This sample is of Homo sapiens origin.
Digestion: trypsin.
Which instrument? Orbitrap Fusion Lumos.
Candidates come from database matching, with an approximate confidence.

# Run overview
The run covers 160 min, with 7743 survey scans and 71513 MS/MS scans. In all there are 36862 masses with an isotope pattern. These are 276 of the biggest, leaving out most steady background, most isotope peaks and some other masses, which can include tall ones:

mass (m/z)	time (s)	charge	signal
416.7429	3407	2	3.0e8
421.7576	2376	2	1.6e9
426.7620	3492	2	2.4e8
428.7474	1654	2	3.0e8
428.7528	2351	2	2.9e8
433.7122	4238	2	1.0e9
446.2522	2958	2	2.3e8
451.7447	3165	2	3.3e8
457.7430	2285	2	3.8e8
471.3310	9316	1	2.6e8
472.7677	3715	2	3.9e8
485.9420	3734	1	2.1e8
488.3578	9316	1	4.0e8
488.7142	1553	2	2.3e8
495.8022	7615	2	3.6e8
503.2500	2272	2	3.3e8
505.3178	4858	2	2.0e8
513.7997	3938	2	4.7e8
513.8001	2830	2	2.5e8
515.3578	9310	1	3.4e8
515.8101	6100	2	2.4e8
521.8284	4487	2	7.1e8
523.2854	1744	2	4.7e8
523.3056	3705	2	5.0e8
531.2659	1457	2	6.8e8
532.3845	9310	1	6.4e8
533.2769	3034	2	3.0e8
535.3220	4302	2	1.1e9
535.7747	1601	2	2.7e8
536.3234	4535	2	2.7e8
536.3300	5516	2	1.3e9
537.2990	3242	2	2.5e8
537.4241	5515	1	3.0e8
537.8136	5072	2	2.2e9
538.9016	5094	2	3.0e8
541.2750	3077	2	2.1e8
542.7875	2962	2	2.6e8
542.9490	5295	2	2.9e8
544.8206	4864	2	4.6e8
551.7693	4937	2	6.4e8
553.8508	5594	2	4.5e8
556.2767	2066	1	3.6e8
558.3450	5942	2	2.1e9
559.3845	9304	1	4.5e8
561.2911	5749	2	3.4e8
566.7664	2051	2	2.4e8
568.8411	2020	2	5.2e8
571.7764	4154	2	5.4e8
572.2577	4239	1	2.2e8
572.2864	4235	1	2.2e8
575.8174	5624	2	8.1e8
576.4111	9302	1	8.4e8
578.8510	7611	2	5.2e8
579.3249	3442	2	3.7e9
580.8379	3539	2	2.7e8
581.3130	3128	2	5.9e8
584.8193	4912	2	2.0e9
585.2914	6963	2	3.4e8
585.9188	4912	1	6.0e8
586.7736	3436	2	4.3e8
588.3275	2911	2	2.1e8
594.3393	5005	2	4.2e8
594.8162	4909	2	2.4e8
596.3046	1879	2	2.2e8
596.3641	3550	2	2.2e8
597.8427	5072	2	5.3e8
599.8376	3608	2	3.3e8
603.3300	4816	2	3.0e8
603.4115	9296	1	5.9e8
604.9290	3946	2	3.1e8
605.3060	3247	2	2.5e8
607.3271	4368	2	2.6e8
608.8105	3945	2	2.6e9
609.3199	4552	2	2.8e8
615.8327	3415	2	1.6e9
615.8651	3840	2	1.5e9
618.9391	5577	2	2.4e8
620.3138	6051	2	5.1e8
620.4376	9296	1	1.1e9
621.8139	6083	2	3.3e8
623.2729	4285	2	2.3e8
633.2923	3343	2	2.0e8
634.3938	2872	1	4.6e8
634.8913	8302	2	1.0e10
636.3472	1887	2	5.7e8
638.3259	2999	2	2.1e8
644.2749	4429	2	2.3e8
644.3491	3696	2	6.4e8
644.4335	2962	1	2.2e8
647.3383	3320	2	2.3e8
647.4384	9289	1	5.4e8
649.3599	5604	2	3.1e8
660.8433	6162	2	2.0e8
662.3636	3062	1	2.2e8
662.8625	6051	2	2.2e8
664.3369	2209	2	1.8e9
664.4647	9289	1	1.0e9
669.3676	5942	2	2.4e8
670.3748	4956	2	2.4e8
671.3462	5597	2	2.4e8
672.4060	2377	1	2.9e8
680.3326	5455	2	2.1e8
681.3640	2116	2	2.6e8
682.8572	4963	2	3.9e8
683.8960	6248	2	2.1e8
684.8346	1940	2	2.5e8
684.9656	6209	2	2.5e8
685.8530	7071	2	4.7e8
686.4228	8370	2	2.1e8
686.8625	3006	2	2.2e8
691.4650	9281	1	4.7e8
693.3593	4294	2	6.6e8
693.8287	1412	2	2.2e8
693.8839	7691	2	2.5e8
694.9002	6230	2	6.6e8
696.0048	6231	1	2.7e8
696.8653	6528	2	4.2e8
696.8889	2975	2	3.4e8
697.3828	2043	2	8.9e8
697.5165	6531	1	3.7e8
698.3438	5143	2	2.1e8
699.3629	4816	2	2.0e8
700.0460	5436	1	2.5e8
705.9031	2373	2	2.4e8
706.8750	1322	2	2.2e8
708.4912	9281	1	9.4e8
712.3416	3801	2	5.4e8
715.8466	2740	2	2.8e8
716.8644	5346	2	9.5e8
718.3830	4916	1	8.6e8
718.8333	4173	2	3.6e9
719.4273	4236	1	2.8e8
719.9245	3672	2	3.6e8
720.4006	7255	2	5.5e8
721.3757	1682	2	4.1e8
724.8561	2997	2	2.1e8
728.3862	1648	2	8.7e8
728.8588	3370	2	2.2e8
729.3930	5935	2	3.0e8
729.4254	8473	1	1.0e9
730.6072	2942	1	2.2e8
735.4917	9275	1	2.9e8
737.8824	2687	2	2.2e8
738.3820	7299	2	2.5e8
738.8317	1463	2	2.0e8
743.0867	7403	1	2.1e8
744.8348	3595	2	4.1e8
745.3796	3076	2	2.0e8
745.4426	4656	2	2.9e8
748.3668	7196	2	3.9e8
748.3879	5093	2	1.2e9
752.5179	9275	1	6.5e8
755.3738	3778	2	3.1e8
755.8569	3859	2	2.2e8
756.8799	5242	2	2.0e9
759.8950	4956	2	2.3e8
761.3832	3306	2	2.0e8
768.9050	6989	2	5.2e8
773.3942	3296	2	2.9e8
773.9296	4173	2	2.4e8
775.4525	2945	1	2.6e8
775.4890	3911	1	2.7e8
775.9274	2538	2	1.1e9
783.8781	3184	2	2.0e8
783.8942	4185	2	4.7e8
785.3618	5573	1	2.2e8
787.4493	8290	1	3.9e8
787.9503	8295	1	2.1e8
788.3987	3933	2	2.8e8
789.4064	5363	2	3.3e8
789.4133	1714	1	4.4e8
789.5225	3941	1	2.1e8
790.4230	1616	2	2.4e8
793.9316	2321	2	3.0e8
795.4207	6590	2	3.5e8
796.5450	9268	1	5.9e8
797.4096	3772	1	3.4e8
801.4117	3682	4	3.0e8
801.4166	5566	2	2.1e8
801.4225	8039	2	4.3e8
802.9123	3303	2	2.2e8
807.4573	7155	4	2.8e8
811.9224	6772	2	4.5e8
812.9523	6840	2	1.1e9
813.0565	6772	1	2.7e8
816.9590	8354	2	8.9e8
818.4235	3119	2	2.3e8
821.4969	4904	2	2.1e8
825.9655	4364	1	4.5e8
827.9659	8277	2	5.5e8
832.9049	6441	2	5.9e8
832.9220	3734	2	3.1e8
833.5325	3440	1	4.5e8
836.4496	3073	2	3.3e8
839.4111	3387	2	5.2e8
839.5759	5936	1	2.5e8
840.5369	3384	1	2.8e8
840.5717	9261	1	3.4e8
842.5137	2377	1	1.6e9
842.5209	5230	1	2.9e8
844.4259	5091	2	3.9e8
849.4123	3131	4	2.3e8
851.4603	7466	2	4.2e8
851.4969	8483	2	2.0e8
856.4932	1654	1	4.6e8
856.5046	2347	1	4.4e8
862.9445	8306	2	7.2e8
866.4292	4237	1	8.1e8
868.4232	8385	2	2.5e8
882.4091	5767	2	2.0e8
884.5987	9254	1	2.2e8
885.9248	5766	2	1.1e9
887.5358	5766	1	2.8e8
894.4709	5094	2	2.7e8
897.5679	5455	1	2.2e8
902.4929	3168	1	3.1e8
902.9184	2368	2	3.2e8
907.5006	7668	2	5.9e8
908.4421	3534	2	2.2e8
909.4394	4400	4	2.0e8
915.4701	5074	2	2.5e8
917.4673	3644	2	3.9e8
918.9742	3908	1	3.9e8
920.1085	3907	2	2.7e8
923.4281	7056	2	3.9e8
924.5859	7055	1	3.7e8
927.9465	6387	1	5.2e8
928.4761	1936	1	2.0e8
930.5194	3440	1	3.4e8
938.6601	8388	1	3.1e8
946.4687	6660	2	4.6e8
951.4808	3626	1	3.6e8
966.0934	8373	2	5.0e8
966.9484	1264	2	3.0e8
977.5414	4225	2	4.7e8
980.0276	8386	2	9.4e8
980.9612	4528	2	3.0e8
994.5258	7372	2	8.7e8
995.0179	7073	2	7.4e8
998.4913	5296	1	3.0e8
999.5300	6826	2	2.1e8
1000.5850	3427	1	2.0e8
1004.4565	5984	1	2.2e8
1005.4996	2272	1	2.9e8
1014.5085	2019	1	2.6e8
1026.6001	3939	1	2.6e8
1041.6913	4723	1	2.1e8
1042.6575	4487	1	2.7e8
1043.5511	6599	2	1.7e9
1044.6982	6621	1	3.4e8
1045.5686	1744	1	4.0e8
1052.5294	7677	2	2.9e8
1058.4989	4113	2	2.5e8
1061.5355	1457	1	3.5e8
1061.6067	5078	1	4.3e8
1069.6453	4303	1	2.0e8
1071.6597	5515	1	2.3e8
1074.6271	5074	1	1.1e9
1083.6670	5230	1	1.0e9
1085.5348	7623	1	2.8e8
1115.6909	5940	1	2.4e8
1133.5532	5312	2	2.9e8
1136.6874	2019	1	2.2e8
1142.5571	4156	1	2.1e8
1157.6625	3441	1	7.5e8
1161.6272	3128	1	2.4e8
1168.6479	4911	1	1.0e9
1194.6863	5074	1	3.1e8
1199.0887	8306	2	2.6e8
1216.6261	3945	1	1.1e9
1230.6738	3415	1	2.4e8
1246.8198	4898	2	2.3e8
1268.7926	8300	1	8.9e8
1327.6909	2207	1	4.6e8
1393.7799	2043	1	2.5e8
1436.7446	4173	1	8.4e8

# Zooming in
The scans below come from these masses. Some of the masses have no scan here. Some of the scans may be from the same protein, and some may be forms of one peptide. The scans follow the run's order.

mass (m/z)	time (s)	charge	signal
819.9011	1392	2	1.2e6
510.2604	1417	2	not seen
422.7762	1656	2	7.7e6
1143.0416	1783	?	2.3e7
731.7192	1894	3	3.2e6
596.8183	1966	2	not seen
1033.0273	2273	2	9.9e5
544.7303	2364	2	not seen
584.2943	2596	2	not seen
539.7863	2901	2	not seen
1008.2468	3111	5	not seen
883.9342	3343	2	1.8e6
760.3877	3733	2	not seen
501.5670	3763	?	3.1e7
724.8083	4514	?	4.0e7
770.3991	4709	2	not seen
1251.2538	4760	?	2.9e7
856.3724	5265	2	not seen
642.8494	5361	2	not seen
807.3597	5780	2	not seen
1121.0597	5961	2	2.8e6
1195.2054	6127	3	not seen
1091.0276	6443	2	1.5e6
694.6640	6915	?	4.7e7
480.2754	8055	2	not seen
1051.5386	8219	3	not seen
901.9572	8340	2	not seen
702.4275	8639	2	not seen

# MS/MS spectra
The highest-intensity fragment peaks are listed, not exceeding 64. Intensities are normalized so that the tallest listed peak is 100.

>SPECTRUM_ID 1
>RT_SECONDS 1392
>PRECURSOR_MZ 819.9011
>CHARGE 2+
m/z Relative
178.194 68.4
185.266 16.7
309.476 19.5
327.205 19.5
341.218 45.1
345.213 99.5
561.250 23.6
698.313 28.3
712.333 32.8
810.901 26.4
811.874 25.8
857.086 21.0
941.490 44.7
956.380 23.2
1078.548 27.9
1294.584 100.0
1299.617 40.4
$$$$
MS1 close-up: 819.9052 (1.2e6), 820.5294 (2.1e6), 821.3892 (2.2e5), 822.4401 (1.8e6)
Ion assignments:
345.213  y3
941.490  y9
1078.548  y10
712.333  y13(2+)
561.250  b5
698.313  b6
956.380  b8
1294.584  b12
327.205  y3-18
810.901  parent-18(2+)
Peptide candidates:
  SKTEDHEEAGPLPTK: highly likely
Protein: Transmembrane protein 59 (TMEM59, Q9BXS4)

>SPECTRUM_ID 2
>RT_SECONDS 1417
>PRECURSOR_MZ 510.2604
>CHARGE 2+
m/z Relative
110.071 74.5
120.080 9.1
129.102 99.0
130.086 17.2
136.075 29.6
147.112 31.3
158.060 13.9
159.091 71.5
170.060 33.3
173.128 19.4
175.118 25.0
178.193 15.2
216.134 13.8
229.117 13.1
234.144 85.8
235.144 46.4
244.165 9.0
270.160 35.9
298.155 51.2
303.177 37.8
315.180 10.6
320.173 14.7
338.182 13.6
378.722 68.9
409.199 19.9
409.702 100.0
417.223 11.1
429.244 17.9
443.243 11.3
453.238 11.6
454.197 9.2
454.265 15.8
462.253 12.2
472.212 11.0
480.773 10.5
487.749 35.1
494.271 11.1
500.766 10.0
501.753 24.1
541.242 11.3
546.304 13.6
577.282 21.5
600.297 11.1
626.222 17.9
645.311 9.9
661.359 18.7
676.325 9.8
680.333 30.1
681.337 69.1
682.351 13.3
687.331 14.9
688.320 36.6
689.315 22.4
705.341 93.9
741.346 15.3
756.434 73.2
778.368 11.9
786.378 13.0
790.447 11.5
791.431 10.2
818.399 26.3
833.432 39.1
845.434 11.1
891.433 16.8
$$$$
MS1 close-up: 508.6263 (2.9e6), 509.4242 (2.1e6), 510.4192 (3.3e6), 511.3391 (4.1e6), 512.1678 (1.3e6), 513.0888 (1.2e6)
Ion assignments:
147.112  y1
234.144  y2
462.253  y4
577.282  y5
705.341  y6
833.432  y7
417.223  y7(2+)
315.180  b2
443.243  b3
786.378  b6
129.102  y1-18
130.086  y1-17
216.134  y2-18
687.331  y6-18
688.320  y6-17
298.155  b2-17
541.242  b4-17
501.753  parent-17(2+)
159.091  immonium W
Peptide candidates:
  WKQDLDSK: almost certain
Protein: Ras-related protein Rab-7L1 (RAB29, O14966)

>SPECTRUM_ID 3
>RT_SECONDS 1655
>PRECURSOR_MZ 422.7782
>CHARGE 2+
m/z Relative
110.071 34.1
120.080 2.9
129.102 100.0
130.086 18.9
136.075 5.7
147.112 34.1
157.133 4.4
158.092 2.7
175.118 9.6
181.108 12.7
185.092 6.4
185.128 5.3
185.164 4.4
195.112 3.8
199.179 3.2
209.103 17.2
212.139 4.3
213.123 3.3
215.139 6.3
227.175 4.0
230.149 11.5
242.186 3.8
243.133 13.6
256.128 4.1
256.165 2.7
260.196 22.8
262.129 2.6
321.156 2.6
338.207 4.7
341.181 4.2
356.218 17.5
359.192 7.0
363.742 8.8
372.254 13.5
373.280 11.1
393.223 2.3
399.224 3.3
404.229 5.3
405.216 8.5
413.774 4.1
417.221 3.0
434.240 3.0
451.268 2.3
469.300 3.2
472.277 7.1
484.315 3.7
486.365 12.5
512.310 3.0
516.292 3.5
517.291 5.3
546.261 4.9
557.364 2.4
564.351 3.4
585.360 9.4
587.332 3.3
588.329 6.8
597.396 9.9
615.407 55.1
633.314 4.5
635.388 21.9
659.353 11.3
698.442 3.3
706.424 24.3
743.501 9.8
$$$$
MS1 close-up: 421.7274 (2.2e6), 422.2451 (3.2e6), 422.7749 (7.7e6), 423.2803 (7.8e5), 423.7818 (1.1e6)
Ion assignments:
147.112  y1
260.196  y2
373.280  y3
486.365  y4
615.407  y5
743.501  y6
372.254  y6(2+)
230.149  b2
359.192  b3
472.277  b4
585.360  b5
698.442  b6
129.102  y1-18
130.086  y1-17
242.186  y2-18
597.396  y5-18
363.742  y6-17(2+)
212.139  b2-18
213.123  b2-17
341.181  b3-18
557.364  a5
413.774  parent-18(2+)
338.207  internal EIL-18
356.218  internal EIL
469.300  internal EILL
484.315  internal KEIL
Peptide candidates:
  TKEILLK: almost certain
Protein: NADH dehydrogenase [ubiquinone] flavoprotein 1, mitochondrial (NDUFV1, P49821) (or a close relative)

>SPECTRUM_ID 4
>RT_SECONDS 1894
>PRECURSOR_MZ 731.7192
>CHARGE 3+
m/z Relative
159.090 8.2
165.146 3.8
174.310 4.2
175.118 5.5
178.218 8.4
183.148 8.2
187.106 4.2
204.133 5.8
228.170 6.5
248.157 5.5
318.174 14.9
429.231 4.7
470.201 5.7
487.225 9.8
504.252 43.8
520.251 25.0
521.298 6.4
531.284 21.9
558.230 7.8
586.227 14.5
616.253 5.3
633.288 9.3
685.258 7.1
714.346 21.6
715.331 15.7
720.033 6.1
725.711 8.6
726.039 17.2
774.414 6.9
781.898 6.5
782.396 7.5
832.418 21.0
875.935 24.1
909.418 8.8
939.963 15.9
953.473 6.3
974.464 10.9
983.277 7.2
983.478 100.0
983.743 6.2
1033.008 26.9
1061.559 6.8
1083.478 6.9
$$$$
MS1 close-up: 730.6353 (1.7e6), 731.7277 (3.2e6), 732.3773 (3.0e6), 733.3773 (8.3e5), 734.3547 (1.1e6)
Ion assignments:
175.118  y1
774.414  y7
1061.559  y10
531.284  y10(2+)
781.898  y15(2+)
832.418  y16(2+)
875.935  y17(2+)
939.963  y18(2+)
983.478  y19(2+)
1033.008  y20(2+)
228.170  b2
974.464  y19-18(2+)
725.711  parent-18(3+)
726.039  parent-17(3+)
187.106  internal VS
429.231  internal LVDT
782.396  y15(2+) 13C
Peptide candidates:
  KVSQSTSSLVDTSVSATSRPR: highly likely
Protein: Patatin-like phospholipase domain-containing protein 6 (PNPLA6, Q8IY17)

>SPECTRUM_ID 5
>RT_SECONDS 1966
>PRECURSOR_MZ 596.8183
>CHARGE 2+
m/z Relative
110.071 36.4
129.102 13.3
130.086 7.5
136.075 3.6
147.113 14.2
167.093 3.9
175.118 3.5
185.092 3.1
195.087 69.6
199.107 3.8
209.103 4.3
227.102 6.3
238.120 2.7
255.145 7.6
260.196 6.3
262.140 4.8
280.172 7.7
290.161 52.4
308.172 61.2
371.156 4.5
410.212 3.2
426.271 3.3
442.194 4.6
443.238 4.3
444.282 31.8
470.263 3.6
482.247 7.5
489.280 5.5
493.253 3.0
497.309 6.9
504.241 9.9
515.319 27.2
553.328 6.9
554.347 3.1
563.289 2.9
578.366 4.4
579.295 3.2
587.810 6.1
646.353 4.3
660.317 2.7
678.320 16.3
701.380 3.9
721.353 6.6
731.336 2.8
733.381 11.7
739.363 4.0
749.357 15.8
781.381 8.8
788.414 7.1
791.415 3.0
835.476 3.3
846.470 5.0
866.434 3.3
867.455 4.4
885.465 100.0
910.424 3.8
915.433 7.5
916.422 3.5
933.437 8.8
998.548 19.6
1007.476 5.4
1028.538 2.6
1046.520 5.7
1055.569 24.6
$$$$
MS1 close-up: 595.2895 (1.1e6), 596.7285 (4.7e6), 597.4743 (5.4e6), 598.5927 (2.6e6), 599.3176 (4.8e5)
Ion assignments:
147.113  y1
260.196  y2
444.282  y4
515.319  y5
701.380  y7
788.414  y8
885.465  y9
443.238  y9(2+)
998.548  y10
1055.569  y11
195.087  b2
308.172  b3
563.289  b6
678.320  b7
749.357  b8
933.437  b10
1046.520  b11
129.102  y1-18
130.086  y1-17
426.271  y4-18
497.309  y5-18
867.455  y9-18
290.161  b3-18
915.433  b10-18
167.093  a2
587.810  parent-18(2+)
185.092  internal PS
371.156  internal PSAD
442.194  internal PSADA
110.071  immonium H
Peptide candidates:
  HGLPSADAPSLK: almost certain
Protein: Solute carrier family 12 member 4 (SLC12A4, Q9UP95)

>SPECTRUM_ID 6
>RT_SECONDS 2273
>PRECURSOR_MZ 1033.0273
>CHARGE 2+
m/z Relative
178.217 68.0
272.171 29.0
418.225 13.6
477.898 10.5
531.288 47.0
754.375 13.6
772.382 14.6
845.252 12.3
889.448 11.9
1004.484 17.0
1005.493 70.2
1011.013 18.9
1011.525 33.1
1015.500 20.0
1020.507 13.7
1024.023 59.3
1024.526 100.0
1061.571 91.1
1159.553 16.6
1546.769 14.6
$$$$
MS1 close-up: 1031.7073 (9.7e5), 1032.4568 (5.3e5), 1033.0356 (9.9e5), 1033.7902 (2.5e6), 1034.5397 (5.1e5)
Ion assignments:
272.171  y2
1061.571  y10
531.288  y10(2+)
889.448  b9
1004.484  b10
1159.553  y11-17
772.382  b8-18
1024.023  parent-18(2+)
1024.526  parent-17(2+)
Peptide candidates:
  VSQSTSSLVDTSVSATSRPR: about even
Protein: Patatin-like phospholipase domain-containing protein 6 (PNPLA6, Q8IY17), if the peptide is right

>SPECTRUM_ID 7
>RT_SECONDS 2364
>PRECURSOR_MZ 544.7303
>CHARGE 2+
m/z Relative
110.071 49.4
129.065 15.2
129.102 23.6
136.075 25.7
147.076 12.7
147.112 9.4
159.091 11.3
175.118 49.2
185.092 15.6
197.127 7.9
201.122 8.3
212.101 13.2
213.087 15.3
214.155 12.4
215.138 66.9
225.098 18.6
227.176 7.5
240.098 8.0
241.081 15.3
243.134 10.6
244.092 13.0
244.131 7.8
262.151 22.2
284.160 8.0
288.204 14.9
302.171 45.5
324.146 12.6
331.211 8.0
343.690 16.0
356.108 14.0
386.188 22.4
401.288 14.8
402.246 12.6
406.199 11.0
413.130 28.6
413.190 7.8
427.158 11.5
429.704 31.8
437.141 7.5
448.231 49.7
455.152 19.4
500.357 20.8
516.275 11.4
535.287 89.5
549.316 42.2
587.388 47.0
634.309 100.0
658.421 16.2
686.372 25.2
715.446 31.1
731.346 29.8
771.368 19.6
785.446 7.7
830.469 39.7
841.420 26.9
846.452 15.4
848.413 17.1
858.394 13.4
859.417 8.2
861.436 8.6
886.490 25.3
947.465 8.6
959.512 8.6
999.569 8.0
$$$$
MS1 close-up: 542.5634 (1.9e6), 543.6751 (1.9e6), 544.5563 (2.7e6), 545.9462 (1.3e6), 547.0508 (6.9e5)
Ion assignments:
175.118  y1
262.151  y2
448.231  y3
634.309  y4
771.368  y5
386.188  y5(2+)
858.394  y6
429.704  y6(2+)
455.152  b4
437.141  b4-18
427.158  a4
110.071  immonium H
159.091  immonium W
Peptide candidates:
  DDSHWWSR: almost certain
Protein: Mitochondrial inner membrane m-AAA protease component AFG3L2 (AFG3L2, Q9Y4W6)

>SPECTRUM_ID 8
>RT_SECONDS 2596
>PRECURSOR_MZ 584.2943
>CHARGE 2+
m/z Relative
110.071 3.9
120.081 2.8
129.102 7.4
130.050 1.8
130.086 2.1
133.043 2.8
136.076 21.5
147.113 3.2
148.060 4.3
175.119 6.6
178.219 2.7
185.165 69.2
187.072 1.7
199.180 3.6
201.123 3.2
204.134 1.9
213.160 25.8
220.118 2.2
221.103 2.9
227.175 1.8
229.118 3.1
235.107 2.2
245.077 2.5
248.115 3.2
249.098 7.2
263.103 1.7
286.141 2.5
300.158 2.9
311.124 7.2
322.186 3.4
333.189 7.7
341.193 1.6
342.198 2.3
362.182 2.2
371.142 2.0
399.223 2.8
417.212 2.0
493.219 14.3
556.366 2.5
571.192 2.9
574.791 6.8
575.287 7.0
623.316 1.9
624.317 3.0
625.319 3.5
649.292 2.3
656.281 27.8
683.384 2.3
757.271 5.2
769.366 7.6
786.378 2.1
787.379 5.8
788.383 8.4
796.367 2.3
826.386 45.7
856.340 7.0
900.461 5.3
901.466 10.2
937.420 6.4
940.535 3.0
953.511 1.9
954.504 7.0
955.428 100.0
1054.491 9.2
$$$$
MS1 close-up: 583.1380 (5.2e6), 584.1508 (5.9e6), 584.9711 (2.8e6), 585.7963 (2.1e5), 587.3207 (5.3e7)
Ion assignments:
175.119  y1
333.189  y3
493.219  y4
656.281  y5
769.366  y6
826.386  y7
955.428  y8
1054.491  y9
213.160  b2
342.198  b3
399.223  b4
937.420  y8-18
185.165  a2
575.287  parent-18(2+)
187.072  internal EG
201.123  internal VE-28
229.118  internal VE
286.141  internal VEG
133.043  immonium C(cam)
136.076  immonium Y
Peptide candidates:
  LVEGLYC[Carbamidomethyl]GTR: almost certain
Protein: DnaJ homolog subfamily C member 25 (DNAJC25, Q9H1X3)

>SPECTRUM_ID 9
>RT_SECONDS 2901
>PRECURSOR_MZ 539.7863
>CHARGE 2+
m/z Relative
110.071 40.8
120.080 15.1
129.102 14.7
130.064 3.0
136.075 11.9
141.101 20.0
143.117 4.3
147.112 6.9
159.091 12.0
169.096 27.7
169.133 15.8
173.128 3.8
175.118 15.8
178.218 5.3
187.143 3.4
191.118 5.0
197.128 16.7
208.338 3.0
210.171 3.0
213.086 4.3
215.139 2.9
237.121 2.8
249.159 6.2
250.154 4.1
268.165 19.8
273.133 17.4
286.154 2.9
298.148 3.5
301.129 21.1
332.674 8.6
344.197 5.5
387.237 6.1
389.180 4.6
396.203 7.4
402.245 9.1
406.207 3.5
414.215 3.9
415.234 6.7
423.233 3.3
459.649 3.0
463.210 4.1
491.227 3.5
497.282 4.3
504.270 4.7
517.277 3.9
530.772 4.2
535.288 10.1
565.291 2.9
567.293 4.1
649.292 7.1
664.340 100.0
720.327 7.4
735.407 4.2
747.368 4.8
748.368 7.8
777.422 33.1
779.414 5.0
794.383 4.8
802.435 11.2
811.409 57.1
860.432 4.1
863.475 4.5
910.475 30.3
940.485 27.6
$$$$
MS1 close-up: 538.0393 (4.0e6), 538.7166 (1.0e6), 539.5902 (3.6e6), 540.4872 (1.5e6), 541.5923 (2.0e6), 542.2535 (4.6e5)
Ion assignments:
175.118  y1
664.340  y6
332.674  y6(2+)
811.409  y7
406.207  y7(2+)
910.475  y8
169.096  b2
268.165  b3
415.234  b4
794.383  y7-17
250.154  b3-18
141.101  a2
387.237  a4
120.080  immonium F
Peptide candidates:
  PAVFGDFLGR: about even
Protein: Filamin-C (FLNC, Q14315), if the peptide is right

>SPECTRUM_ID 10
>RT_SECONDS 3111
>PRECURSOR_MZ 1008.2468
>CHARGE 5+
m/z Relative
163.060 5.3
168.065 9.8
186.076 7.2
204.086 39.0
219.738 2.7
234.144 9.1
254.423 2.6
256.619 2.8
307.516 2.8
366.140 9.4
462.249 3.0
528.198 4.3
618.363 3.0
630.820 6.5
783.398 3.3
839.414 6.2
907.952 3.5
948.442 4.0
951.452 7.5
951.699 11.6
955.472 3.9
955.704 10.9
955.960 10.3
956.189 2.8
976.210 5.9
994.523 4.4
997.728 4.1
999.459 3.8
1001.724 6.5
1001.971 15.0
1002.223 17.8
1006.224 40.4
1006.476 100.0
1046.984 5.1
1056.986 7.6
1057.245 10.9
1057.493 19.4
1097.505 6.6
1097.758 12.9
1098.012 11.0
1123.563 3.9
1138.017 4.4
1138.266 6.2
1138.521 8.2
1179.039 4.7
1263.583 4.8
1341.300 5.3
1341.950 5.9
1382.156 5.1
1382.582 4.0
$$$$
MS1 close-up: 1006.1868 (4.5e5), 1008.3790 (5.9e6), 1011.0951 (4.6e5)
Ion assignments: nothing assigned
Peptide candidates: no peptide assigned

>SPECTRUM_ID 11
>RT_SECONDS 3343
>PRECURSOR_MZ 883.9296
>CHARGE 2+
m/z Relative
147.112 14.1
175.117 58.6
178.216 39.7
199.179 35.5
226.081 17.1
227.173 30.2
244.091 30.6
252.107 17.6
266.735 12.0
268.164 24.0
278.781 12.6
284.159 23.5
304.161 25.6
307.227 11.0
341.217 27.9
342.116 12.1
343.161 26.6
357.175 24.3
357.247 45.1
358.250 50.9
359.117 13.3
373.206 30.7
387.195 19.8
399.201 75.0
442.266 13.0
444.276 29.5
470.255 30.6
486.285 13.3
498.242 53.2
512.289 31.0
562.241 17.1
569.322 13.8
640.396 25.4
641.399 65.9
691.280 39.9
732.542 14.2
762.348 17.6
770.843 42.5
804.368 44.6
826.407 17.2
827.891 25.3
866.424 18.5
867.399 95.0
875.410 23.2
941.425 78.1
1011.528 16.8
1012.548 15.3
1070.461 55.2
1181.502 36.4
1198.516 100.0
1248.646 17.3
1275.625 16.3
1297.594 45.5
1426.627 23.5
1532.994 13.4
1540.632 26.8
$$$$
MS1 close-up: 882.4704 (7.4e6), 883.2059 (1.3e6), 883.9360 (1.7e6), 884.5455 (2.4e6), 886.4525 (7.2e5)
Ion assignments:
175.117  y1
304.161  y2
562.241  y4
691.280  y5
804.368  y6
941.425  y7
1070.461  y8
1198.516  y9
1297.594  y10
1426.627  y11
770.843  y12(2+)
227.173  b2
341.217  b3
470.255  b4
569.322  b5
826.407  b7
1181.502  y9-17
199.179  a2
875.410  parent-17(2+)
226.081  internal NE-18
244.091  internal NE
343.161  internal NEV
357.175  internal LNE
Peptide candidates:
  LLNEVQEHLEEEER: almost certain
Protein: Clusterin-like protein 1 (CLUL1, Q15846)

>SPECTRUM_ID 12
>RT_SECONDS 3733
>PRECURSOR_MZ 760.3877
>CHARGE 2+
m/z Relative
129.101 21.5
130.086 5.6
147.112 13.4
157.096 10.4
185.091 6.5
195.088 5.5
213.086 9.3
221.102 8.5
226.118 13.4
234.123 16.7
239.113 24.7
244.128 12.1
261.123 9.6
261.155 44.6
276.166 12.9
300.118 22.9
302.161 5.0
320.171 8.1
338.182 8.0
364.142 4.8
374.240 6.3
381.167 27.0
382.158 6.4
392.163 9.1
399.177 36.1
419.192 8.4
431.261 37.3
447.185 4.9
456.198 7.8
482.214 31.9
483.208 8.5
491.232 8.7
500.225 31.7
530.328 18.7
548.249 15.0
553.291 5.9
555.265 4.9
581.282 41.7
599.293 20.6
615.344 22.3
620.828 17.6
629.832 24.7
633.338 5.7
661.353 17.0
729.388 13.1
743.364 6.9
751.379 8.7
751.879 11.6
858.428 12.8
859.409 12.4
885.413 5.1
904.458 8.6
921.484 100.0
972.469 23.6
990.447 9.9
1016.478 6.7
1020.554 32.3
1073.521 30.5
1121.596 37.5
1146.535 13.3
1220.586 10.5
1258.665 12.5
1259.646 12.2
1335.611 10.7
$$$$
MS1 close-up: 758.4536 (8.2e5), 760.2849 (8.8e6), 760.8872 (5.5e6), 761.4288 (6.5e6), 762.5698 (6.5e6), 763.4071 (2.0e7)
Ion assignments:
147.112  y1
261.155  y2
374.240  y3
431.261  y4
530.328  y5
921.484  y8
1020.554  y9
1121.596  y10
1258.665  y11
629.832  y11(2+)
399.177  b3
500.225  b4
599.293  b5
859.409  b7
990.447  b8
1146.535  b10
129.101  y1-18
130.086  y1-17
244.128  y2-17
904.458  y8-17
620.828  y11-18(2+)
381.167  b3-18
482.214  b4-18
581.282  b5-18
234.123  a2
751.379  parent-18(2+)
751.879  parent-17(2+)
157.096  internal VG
221.102  internal HT-18
239.113  internal HT
261.123  internal PY
320.171  internal HTV-18
338.182  internal HTV
392.163  internal PYM
491.232  internal VPYM
548.249  internal PYMVG
Peptide candidates:
  NFHTVPYMVGINK: almost certain
Protein: Liver carboxylesterase 1 (CES1, P23141)

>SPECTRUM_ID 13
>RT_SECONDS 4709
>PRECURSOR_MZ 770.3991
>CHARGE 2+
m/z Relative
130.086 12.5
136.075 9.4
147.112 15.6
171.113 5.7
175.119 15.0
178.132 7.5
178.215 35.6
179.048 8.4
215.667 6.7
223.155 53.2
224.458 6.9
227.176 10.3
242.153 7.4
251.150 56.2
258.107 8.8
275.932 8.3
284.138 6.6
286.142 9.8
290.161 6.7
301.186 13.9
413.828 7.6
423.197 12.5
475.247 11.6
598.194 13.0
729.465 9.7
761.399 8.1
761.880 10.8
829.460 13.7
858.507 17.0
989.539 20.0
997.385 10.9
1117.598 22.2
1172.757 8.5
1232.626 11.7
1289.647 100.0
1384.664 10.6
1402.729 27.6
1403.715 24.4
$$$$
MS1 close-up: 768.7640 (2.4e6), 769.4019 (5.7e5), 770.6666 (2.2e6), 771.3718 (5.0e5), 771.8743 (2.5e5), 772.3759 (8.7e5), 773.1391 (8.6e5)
Ion assignments:
175.119  y1
729.465  y7
858.507  y8
989.539  y9
1117.598  y10
1232.626  y11
1289.647  y12
1402.729  y13
251.150  b2
423.197  b4
290.161  b3-18
223.155  a2
761.399  parent-18(2+)
761.880  parent-17(2+)
171.113  internal LG
227.176  internal LL
Peptide candidates:
  HLGDQMEASLLAVR: almost certain
Protein: FYVE and coiled-coil domain-containing protein 1 (FYCO1, Q9BQS8)

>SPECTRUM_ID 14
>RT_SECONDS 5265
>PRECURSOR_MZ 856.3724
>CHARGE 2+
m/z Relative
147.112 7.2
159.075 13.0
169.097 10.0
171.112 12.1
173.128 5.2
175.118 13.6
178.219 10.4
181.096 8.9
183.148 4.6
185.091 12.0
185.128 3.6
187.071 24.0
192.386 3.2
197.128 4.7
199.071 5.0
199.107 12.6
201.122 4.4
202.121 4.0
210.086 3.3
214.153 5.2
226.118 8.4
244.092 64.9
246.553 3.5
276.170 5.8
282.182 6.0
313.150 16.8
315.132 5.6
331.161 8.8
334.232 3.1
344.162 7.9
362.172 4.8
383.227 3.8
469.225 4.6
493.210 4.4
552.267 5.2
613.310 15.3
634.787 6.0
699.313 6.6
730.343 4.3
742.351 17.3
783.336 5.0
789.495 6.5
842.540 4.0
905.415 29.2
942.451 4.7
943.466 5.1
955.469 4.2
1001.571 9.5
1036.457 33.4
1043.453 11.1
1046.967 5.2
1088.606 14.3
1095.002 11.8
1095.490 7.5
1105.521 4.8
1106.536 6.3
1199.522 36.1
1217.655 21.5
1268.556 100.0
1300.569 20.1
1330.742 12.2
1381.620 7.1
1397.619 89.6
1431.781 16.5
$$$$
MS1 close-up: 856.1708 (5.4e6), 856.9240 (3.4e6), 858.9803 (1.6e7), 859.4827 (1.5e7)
Ion assignments:
175.118  y1
613.310  y4
742.351  y5
905.415  y6
1036.457  y7
1199.522  y8
1300.569  y9
1397.619  y10
699.313  y10(2+)
187.071  b2
244.092  b3
315.132  b4
159.075  a2
169.097  internal AP
171.112  internal PT-28
181.096  internal PT-18
199.107  internal PT
226.118  internal GAP
344.162  internal PTY-18
362.172  internal PTY
493.210  internal PTYM
Peptide candidates:
  DAGAPTYMYEFQYR: almost certain
Protein: Liver carboxylesterase 1 (CES1, P23141)

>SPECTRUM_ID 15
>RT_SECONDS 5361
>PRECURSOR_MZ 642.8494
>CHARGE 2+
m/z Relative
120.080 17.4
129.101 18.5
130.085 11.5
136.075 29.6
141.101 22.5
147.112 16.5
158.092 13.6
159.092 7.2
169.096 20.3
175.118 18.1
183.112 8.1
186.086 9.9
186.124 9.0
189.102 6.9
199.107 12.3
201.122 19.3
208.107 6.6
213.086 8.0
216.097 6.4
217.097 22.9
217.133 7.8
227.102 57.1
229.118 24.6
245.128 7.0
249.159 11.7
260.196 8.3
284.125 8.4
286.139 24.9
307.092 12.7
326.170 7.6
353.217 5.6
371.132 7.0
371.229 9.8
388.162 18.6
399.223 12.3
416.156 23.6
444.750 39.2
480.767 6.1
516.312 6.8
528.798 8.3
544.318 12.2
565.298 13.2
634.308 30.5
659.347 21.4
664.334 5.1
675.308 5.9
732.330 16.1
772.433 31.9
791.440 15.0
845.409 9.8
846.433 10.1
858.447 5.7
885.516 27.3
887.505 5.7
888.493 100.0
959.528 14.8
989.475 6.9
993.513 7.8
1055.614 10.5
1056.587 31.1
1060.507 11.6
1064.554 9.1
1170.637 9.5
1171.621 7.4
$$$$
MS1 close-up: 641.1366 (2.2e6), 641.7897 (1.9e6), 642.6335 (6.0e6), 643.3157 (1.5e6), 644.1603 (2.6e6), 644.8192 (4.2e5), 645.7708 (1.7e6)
Ion assignments:
175.118  y1
516.312  y4
791.440  y6
888.493  y7
444.750  y7(2+)
959.528  y8
1056.587  y9
528.798  y9(2+)
229.118  b2
326.170  b3
158.092  y1-17
201.122  a2
284.125  internal DPA
120.080  immonium F
Peptide candidates:
  IDPAPFQLVER: almost certain
Protein: Chloride channel protein 2 (CLCN2, P51788)
Probably co-isolated: IDGLLIDQIQR/2 at m/z 642.37, with b3 286.139, b4 399.223, y4 544.318, y5 659.347, y6 772.433, y7 885.516, y9 1055.614

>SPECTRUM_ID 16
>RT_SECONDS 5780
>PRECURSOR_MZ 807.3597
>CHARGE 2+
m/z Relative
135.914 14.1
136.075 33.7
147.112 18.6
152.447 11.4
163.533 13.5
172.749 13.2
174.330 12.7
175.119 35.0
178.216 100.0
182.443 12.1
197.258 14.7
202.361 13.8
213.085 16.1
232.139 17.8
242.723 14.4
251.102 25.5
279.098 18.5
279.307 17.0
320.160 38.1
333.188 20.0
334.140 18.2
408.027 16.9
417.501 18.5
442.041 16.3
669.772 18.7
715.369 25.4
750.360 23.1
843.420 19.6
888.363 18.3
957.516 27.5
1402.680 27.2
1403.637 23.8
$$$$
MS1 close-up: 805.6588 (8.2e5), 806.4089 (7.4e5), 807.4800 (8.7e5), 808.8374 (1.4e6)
Ion assignments: nothing assigned
Peptide candidates: no confident match

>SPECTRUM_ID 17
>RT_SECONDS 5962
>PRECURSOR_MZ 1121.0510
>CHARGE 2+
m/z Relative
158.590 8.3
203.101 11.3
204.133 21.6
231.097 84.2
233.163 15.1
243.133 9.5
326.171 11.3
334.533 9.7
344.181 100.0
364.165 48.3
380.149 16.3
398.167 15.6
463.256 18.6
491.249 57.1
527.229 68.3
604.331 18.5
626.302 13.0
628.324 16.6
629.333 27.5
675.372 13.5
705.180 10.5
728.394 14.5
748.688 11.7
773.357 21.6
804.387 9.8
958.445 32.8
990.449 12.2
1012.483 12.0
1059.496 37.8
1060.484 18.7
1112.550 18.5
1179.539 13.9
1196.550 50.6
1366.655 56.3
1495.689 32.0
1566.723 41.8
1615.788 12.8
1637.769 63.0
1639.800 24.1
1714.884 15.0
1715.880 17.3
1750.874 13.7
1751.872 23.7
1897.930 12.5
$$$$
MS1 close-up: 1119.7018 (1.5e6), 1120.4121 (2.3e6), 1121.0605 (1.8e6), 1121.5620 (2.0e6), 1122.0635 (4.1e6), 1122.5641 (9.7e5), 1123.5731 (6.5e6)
Ion assignments:
204.133  y2
364.165  y3
527.229  y4
626.302  y5
773.357  y6
958.445  y8
1059.496  y9
1196.550  y10
1366.655  y12
1495.689  y13
1566.723  y14
1637.769  y15
1750.874  y16
1897.930  y17
231.097  b2
344.181  b3
491.249  b4
604.331  b5
675.372  b6
1615.788  b15
1714.884  b16
1179.539  y10-17
326.171  b3-18
728.394  b7-18
203.101  a2
463.256  a4
1112.550  parent-17(2+)
243.133  internal EL
1715.880  b16 13C
1751.872  y16 13C
Peptide candidates:
  TELFIAAEGIHTGQFVYC[Carbamidomethyl]GK: almost certain
Protein: Large ribosomal subunit protein uL2 (RPL8, P62917)

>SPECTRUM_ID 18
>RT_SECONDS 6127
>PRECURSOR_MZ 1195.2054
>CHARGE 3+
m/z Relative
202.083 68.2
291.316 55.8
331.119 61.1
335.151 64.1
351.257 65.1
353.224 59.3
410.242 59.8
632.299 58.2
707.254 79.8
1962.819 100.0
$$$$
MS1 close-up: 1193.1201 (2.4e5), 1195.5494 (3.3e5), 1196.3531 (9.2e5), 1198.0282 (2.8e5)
Ion assignments:
335.151  y2
707.254  y5
1962.819  y17
202.083  b2
331.119  b3
410.242  internal PIQA
Peptide candidates:
  NSEYVTEPIQAYIIPSGDAHQSEYIAPC[Carbamidomethyl]DC[Carbamidomethyl]R: about even
Protein: Xaa-Pro aminopeptidase 1 (XPNPEP1, Q9NQW7), if the peptide is right

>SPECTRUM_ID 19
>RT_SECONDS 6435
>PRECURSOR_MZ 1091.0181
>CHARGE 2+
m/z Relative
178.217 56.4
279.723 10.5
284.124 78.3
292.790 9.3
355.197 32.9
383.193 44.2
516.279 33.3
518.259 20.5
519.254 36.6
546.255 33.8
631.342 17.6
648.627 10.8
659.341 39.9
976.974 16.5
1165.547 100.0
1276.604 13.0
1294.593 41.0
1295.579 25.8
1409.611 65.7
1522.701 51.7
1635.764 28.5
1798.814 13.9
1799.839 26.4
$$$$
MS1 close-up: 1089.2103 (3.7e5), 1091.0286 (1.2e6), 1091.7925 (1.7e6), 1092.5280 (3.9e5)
Ion assignments:
519.254  y4
1165.547  y10
1294.593  y11
1409.611  y12
1522.701  y13
1635.764  y14
1798.814  y15
284.124  b3
383.193  b4
546.255  b5
659.341  b6
355.197  a4
518.259  a5
631.342  a6
Peptide candidates:
  PADVYLIDEPSAYLDSEQR: highly likely
Protein: ATP-binding cassette sub-family E member 1 (ABCE1, P61221)

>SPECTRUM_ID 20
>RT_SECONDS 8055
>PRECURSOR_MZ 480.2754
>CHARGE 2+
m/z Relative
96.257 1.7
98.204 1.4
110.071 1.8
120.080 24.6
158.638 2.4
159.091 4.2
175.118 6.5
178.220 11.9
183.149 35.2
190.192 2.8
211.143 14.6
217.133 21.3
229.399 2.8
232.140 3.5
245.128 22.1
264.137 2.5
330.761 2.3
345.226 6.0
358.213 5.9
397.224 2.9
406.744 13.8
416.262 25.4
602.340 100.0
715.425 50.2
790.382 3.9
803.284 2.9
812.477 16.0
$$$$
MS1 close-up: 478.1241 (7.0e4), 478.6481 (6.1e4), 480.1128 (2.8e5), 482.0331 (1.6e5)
Ion assignments:
175.118  y1
232.140  y2
345.226  y3
416.262  y4
602.340  y5
715.425  y6
812.477  y7
406.744  y7(2+)
245.128  b2
358.213  b3
217.133  a2
183.149  internal PI-28
211.143  internal PI
397.224  internal PIW
120.080  immonium F
159.091  immonium W
Peptide candidates:
  FPIWALGR: almost certain
Protein: Lanosterol synthase (LSS, P48449)

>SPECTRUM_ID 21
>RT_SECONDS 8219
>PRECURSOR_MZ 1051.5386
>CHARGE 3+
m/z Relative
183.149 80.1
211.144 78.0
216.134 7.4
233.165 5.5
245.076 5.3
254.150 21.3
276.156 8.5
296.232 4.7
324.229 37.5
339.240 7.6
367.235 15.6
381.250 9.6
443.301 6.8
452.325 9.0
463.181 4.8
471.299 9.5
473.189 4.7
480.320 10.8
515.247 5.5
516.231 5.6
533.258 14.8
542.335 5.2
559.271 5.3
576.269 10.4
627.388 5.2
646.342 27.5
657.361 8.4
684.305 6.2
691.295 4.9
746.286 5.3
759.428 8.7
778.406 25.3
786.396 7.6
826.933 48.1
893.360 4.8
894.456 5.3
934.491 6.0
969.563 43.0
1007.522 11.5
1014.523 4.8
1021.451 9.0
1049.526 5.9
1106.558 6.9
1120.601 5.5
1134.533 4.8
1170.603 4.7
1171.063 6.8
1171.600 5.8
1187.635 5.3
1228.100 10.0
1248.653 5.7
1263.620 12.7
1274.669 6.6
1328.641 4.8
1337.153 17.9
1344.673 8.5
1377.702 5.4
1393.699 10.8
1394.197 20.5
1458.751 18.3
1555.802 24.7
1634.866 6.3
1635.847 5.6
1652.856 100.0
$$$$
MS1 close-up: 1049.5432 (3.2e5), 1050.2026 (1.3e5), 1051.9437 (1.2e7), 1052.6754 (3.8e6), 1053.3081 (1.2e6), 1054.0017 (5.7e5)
Ion assignments:
276.156  y2
533.258  y4
646.342  y5
759.428  y6
969.563  y8
1187.635  y10
1274.669  y11
1458.751  y13
1555.802  y14
778.406  y14(2+)
1652.856  y15
826.933  y15(2+)
934.491  y17(2+)
1049.526  y19(2+)
1228.100  y22(2+)
1263.620  y23(2+)
1337.153  y24(2+)
1393.699  y25(2+)
254.150  b3
367.235  b4
480.320  b5
627.388  b6
1170.603  b11
515.247  y4-18
516.231  y4-17
1344.673  y12-17
1328.641  y24-17(2+)
339.240  a4
452.325  a5
183.149  internal PI-28
211.144  internal PI
216.134  internal SK
245.076  internal DE
324.229  internal PII
463.181  internal FADE
471.299  internal PIIF
473.189  internal DELD
542.335  internal PIIFA
657.361  internal PIIFAD
1171.600  b11 13C
1394.197  y25(2+) 13C
Peptide candidates:
  GVPIIFADELDDSKPPPSSSMPLILQEEK: almost certain
Protein: Dystroglycan 1 (DAG1, Q14118)

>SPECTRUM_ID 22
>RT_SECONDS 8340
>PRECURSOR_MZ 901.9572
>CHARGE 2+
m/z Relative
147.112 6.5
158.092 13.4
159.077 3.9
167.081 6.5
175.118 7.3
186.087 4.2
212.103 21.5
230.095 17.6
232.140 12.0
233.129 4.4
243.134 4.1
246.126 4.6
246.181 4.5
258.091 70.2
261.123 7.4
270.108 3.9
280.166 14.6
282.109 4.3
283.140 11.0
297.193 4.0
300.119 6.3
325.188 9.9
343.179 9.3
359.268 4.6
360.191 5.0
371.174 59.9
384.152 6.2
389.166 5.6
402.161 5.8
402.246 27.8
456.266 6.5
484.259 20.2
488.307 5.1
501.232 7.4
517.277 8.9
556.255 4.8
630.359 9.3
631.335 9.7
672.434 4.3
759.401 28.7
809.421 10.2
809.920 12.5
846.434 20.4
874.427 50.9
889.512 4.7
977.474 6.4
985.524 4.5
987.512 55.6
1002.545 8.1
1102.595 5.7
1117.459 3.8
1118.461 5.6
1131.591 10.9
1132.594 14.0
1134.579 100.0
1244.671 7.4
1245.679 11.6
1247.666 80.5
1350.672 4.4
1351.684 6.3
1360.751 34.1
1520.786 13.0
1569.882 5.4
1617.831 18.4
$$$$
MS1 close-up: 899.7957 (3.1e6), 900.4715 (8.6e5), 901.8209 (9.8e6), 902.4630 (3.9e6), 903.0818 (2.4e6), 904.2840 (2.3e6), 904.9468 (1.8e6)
Ion assignments:
175.118  y1
232.140  y2
402.246  y4
517.277  y5
630.359  y6
759.401  y7
874.427  y8
987.512  y9
1134.579  y10
1247.666  y11
1360.751  y12
1520.786  y13
1617.831  y14
809.421  y14(2+)
186.087  b2
283.140  b3
556.255  b5
158.092  a2
230.095  internal PC[Carbamidomethyl]-28
243.134  internal EI
258.091  internal PC[Carbamidomethyl]
371.174  internal PC[Carbamidomethyl]I
484.259  internal PC[Carbamidomethyl]IL
809.920  y14(2+) 13C
Peptide candidates:
  NAPC[Carbamidomethyl]ILFIDEIDAVGR: almost certain
Protein: Mitochondrial inner membrane m-AAA protease component AFG3L2 (AFG3L2, Q9Y4W6)

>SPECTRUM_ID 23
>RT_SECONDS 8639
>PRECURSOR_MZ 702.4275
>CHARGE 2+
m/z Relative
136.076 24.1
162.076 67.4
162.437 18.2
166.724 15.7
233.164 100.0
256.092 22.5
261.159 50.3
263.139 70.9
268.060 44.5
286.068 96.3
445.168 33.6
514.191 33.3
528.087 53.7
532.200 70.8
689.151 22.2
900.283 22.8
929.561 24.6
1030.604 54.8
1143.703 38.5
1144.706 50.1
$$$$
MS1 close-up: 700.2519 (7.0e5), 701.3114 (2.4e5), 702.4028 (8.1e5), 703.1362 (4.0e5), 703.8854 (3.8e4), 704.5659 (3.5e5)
Ion assignments: nothing assigned
Peptide candidates: none found

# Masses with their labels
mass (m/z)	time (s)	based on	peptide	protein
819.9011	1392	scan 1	SKTEDHEEAGPLPTK	TMEM59
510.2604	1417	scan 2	WKQDLDSK	RAB29
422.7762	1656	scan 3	TKEILLK	NDUFV1 (or a close relative)
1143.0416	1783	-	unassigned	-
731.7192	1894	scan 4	KVSQSTSSLVDTSVSATSRPR	PNPLA6
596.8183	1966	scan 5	HGLPSADAPSLK	SLC12A4
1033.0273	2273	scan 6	VSQSTSSLVDTSVSATSRPR (uncertain)	PNPLA6, if the peptide is right
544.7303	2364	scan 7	DDSHWWSR	AFG3L2
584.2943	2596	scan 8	LVEGLYC[Carbamidomethyl]GTR	DNAJC25
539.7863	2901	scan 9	PAVFGDFLGR (uncertain)	FLNC, if the peptide is right
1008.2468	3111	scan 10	unassigned	-
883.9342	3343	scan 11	LLNEVQEHLEEEER	CLUL1
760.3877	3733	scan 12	NFHTVPYMVGINK	CES1
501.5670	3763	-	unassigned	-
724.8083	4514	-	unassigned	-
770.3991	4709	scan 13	HLGDQMEASLLAVR	FYCO1
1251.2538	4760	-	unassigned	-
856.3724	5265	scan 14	DAGAPTYMYEFQYR	CES1
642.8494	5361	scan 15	IDPAPFQLVER	CLCN2
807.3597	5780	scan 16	unassigned	-
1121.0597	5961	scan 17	TELFIAAEGIHTGQFVYC[Carbamidomethyl]GK	RPL8
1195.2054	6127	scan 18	NSEYVTEPIQAYIIPSGDAHQSEYIAPC[Carbamidomethyl]DC[Carbamidomethyl]R (uncertain)	XPNPEP1, if the peptide is right
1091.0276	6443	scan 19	PADVYLIDEPSAYLDSEQR	ABCE1
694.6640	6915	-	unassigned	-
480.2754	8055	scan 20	FPIWALGR	LSS
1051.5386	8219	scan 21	GVPIIFADELDDSKPPPSSSMPLILQEEK	DAG1
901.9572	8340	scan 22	NAPC[Carbamidomethyl]ILFIDEIDAVGR	AFG3L2
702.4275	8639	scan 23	unassigned	-

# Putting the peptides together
- Scans 7 and 22: 2 peptides of Mitochondrial inner membrane m-AAA protease component AFG3L2 (AFG3L2, Q9Y4W6). These scans cover residues 123-130 and 399-414 of its 797 residues.
- Scans 12 and 14: 2 peptides of Liver carboxylesterase 1 (CES1, P23141). These scans cover residues 340-352 and 439-452 of its 567 residues.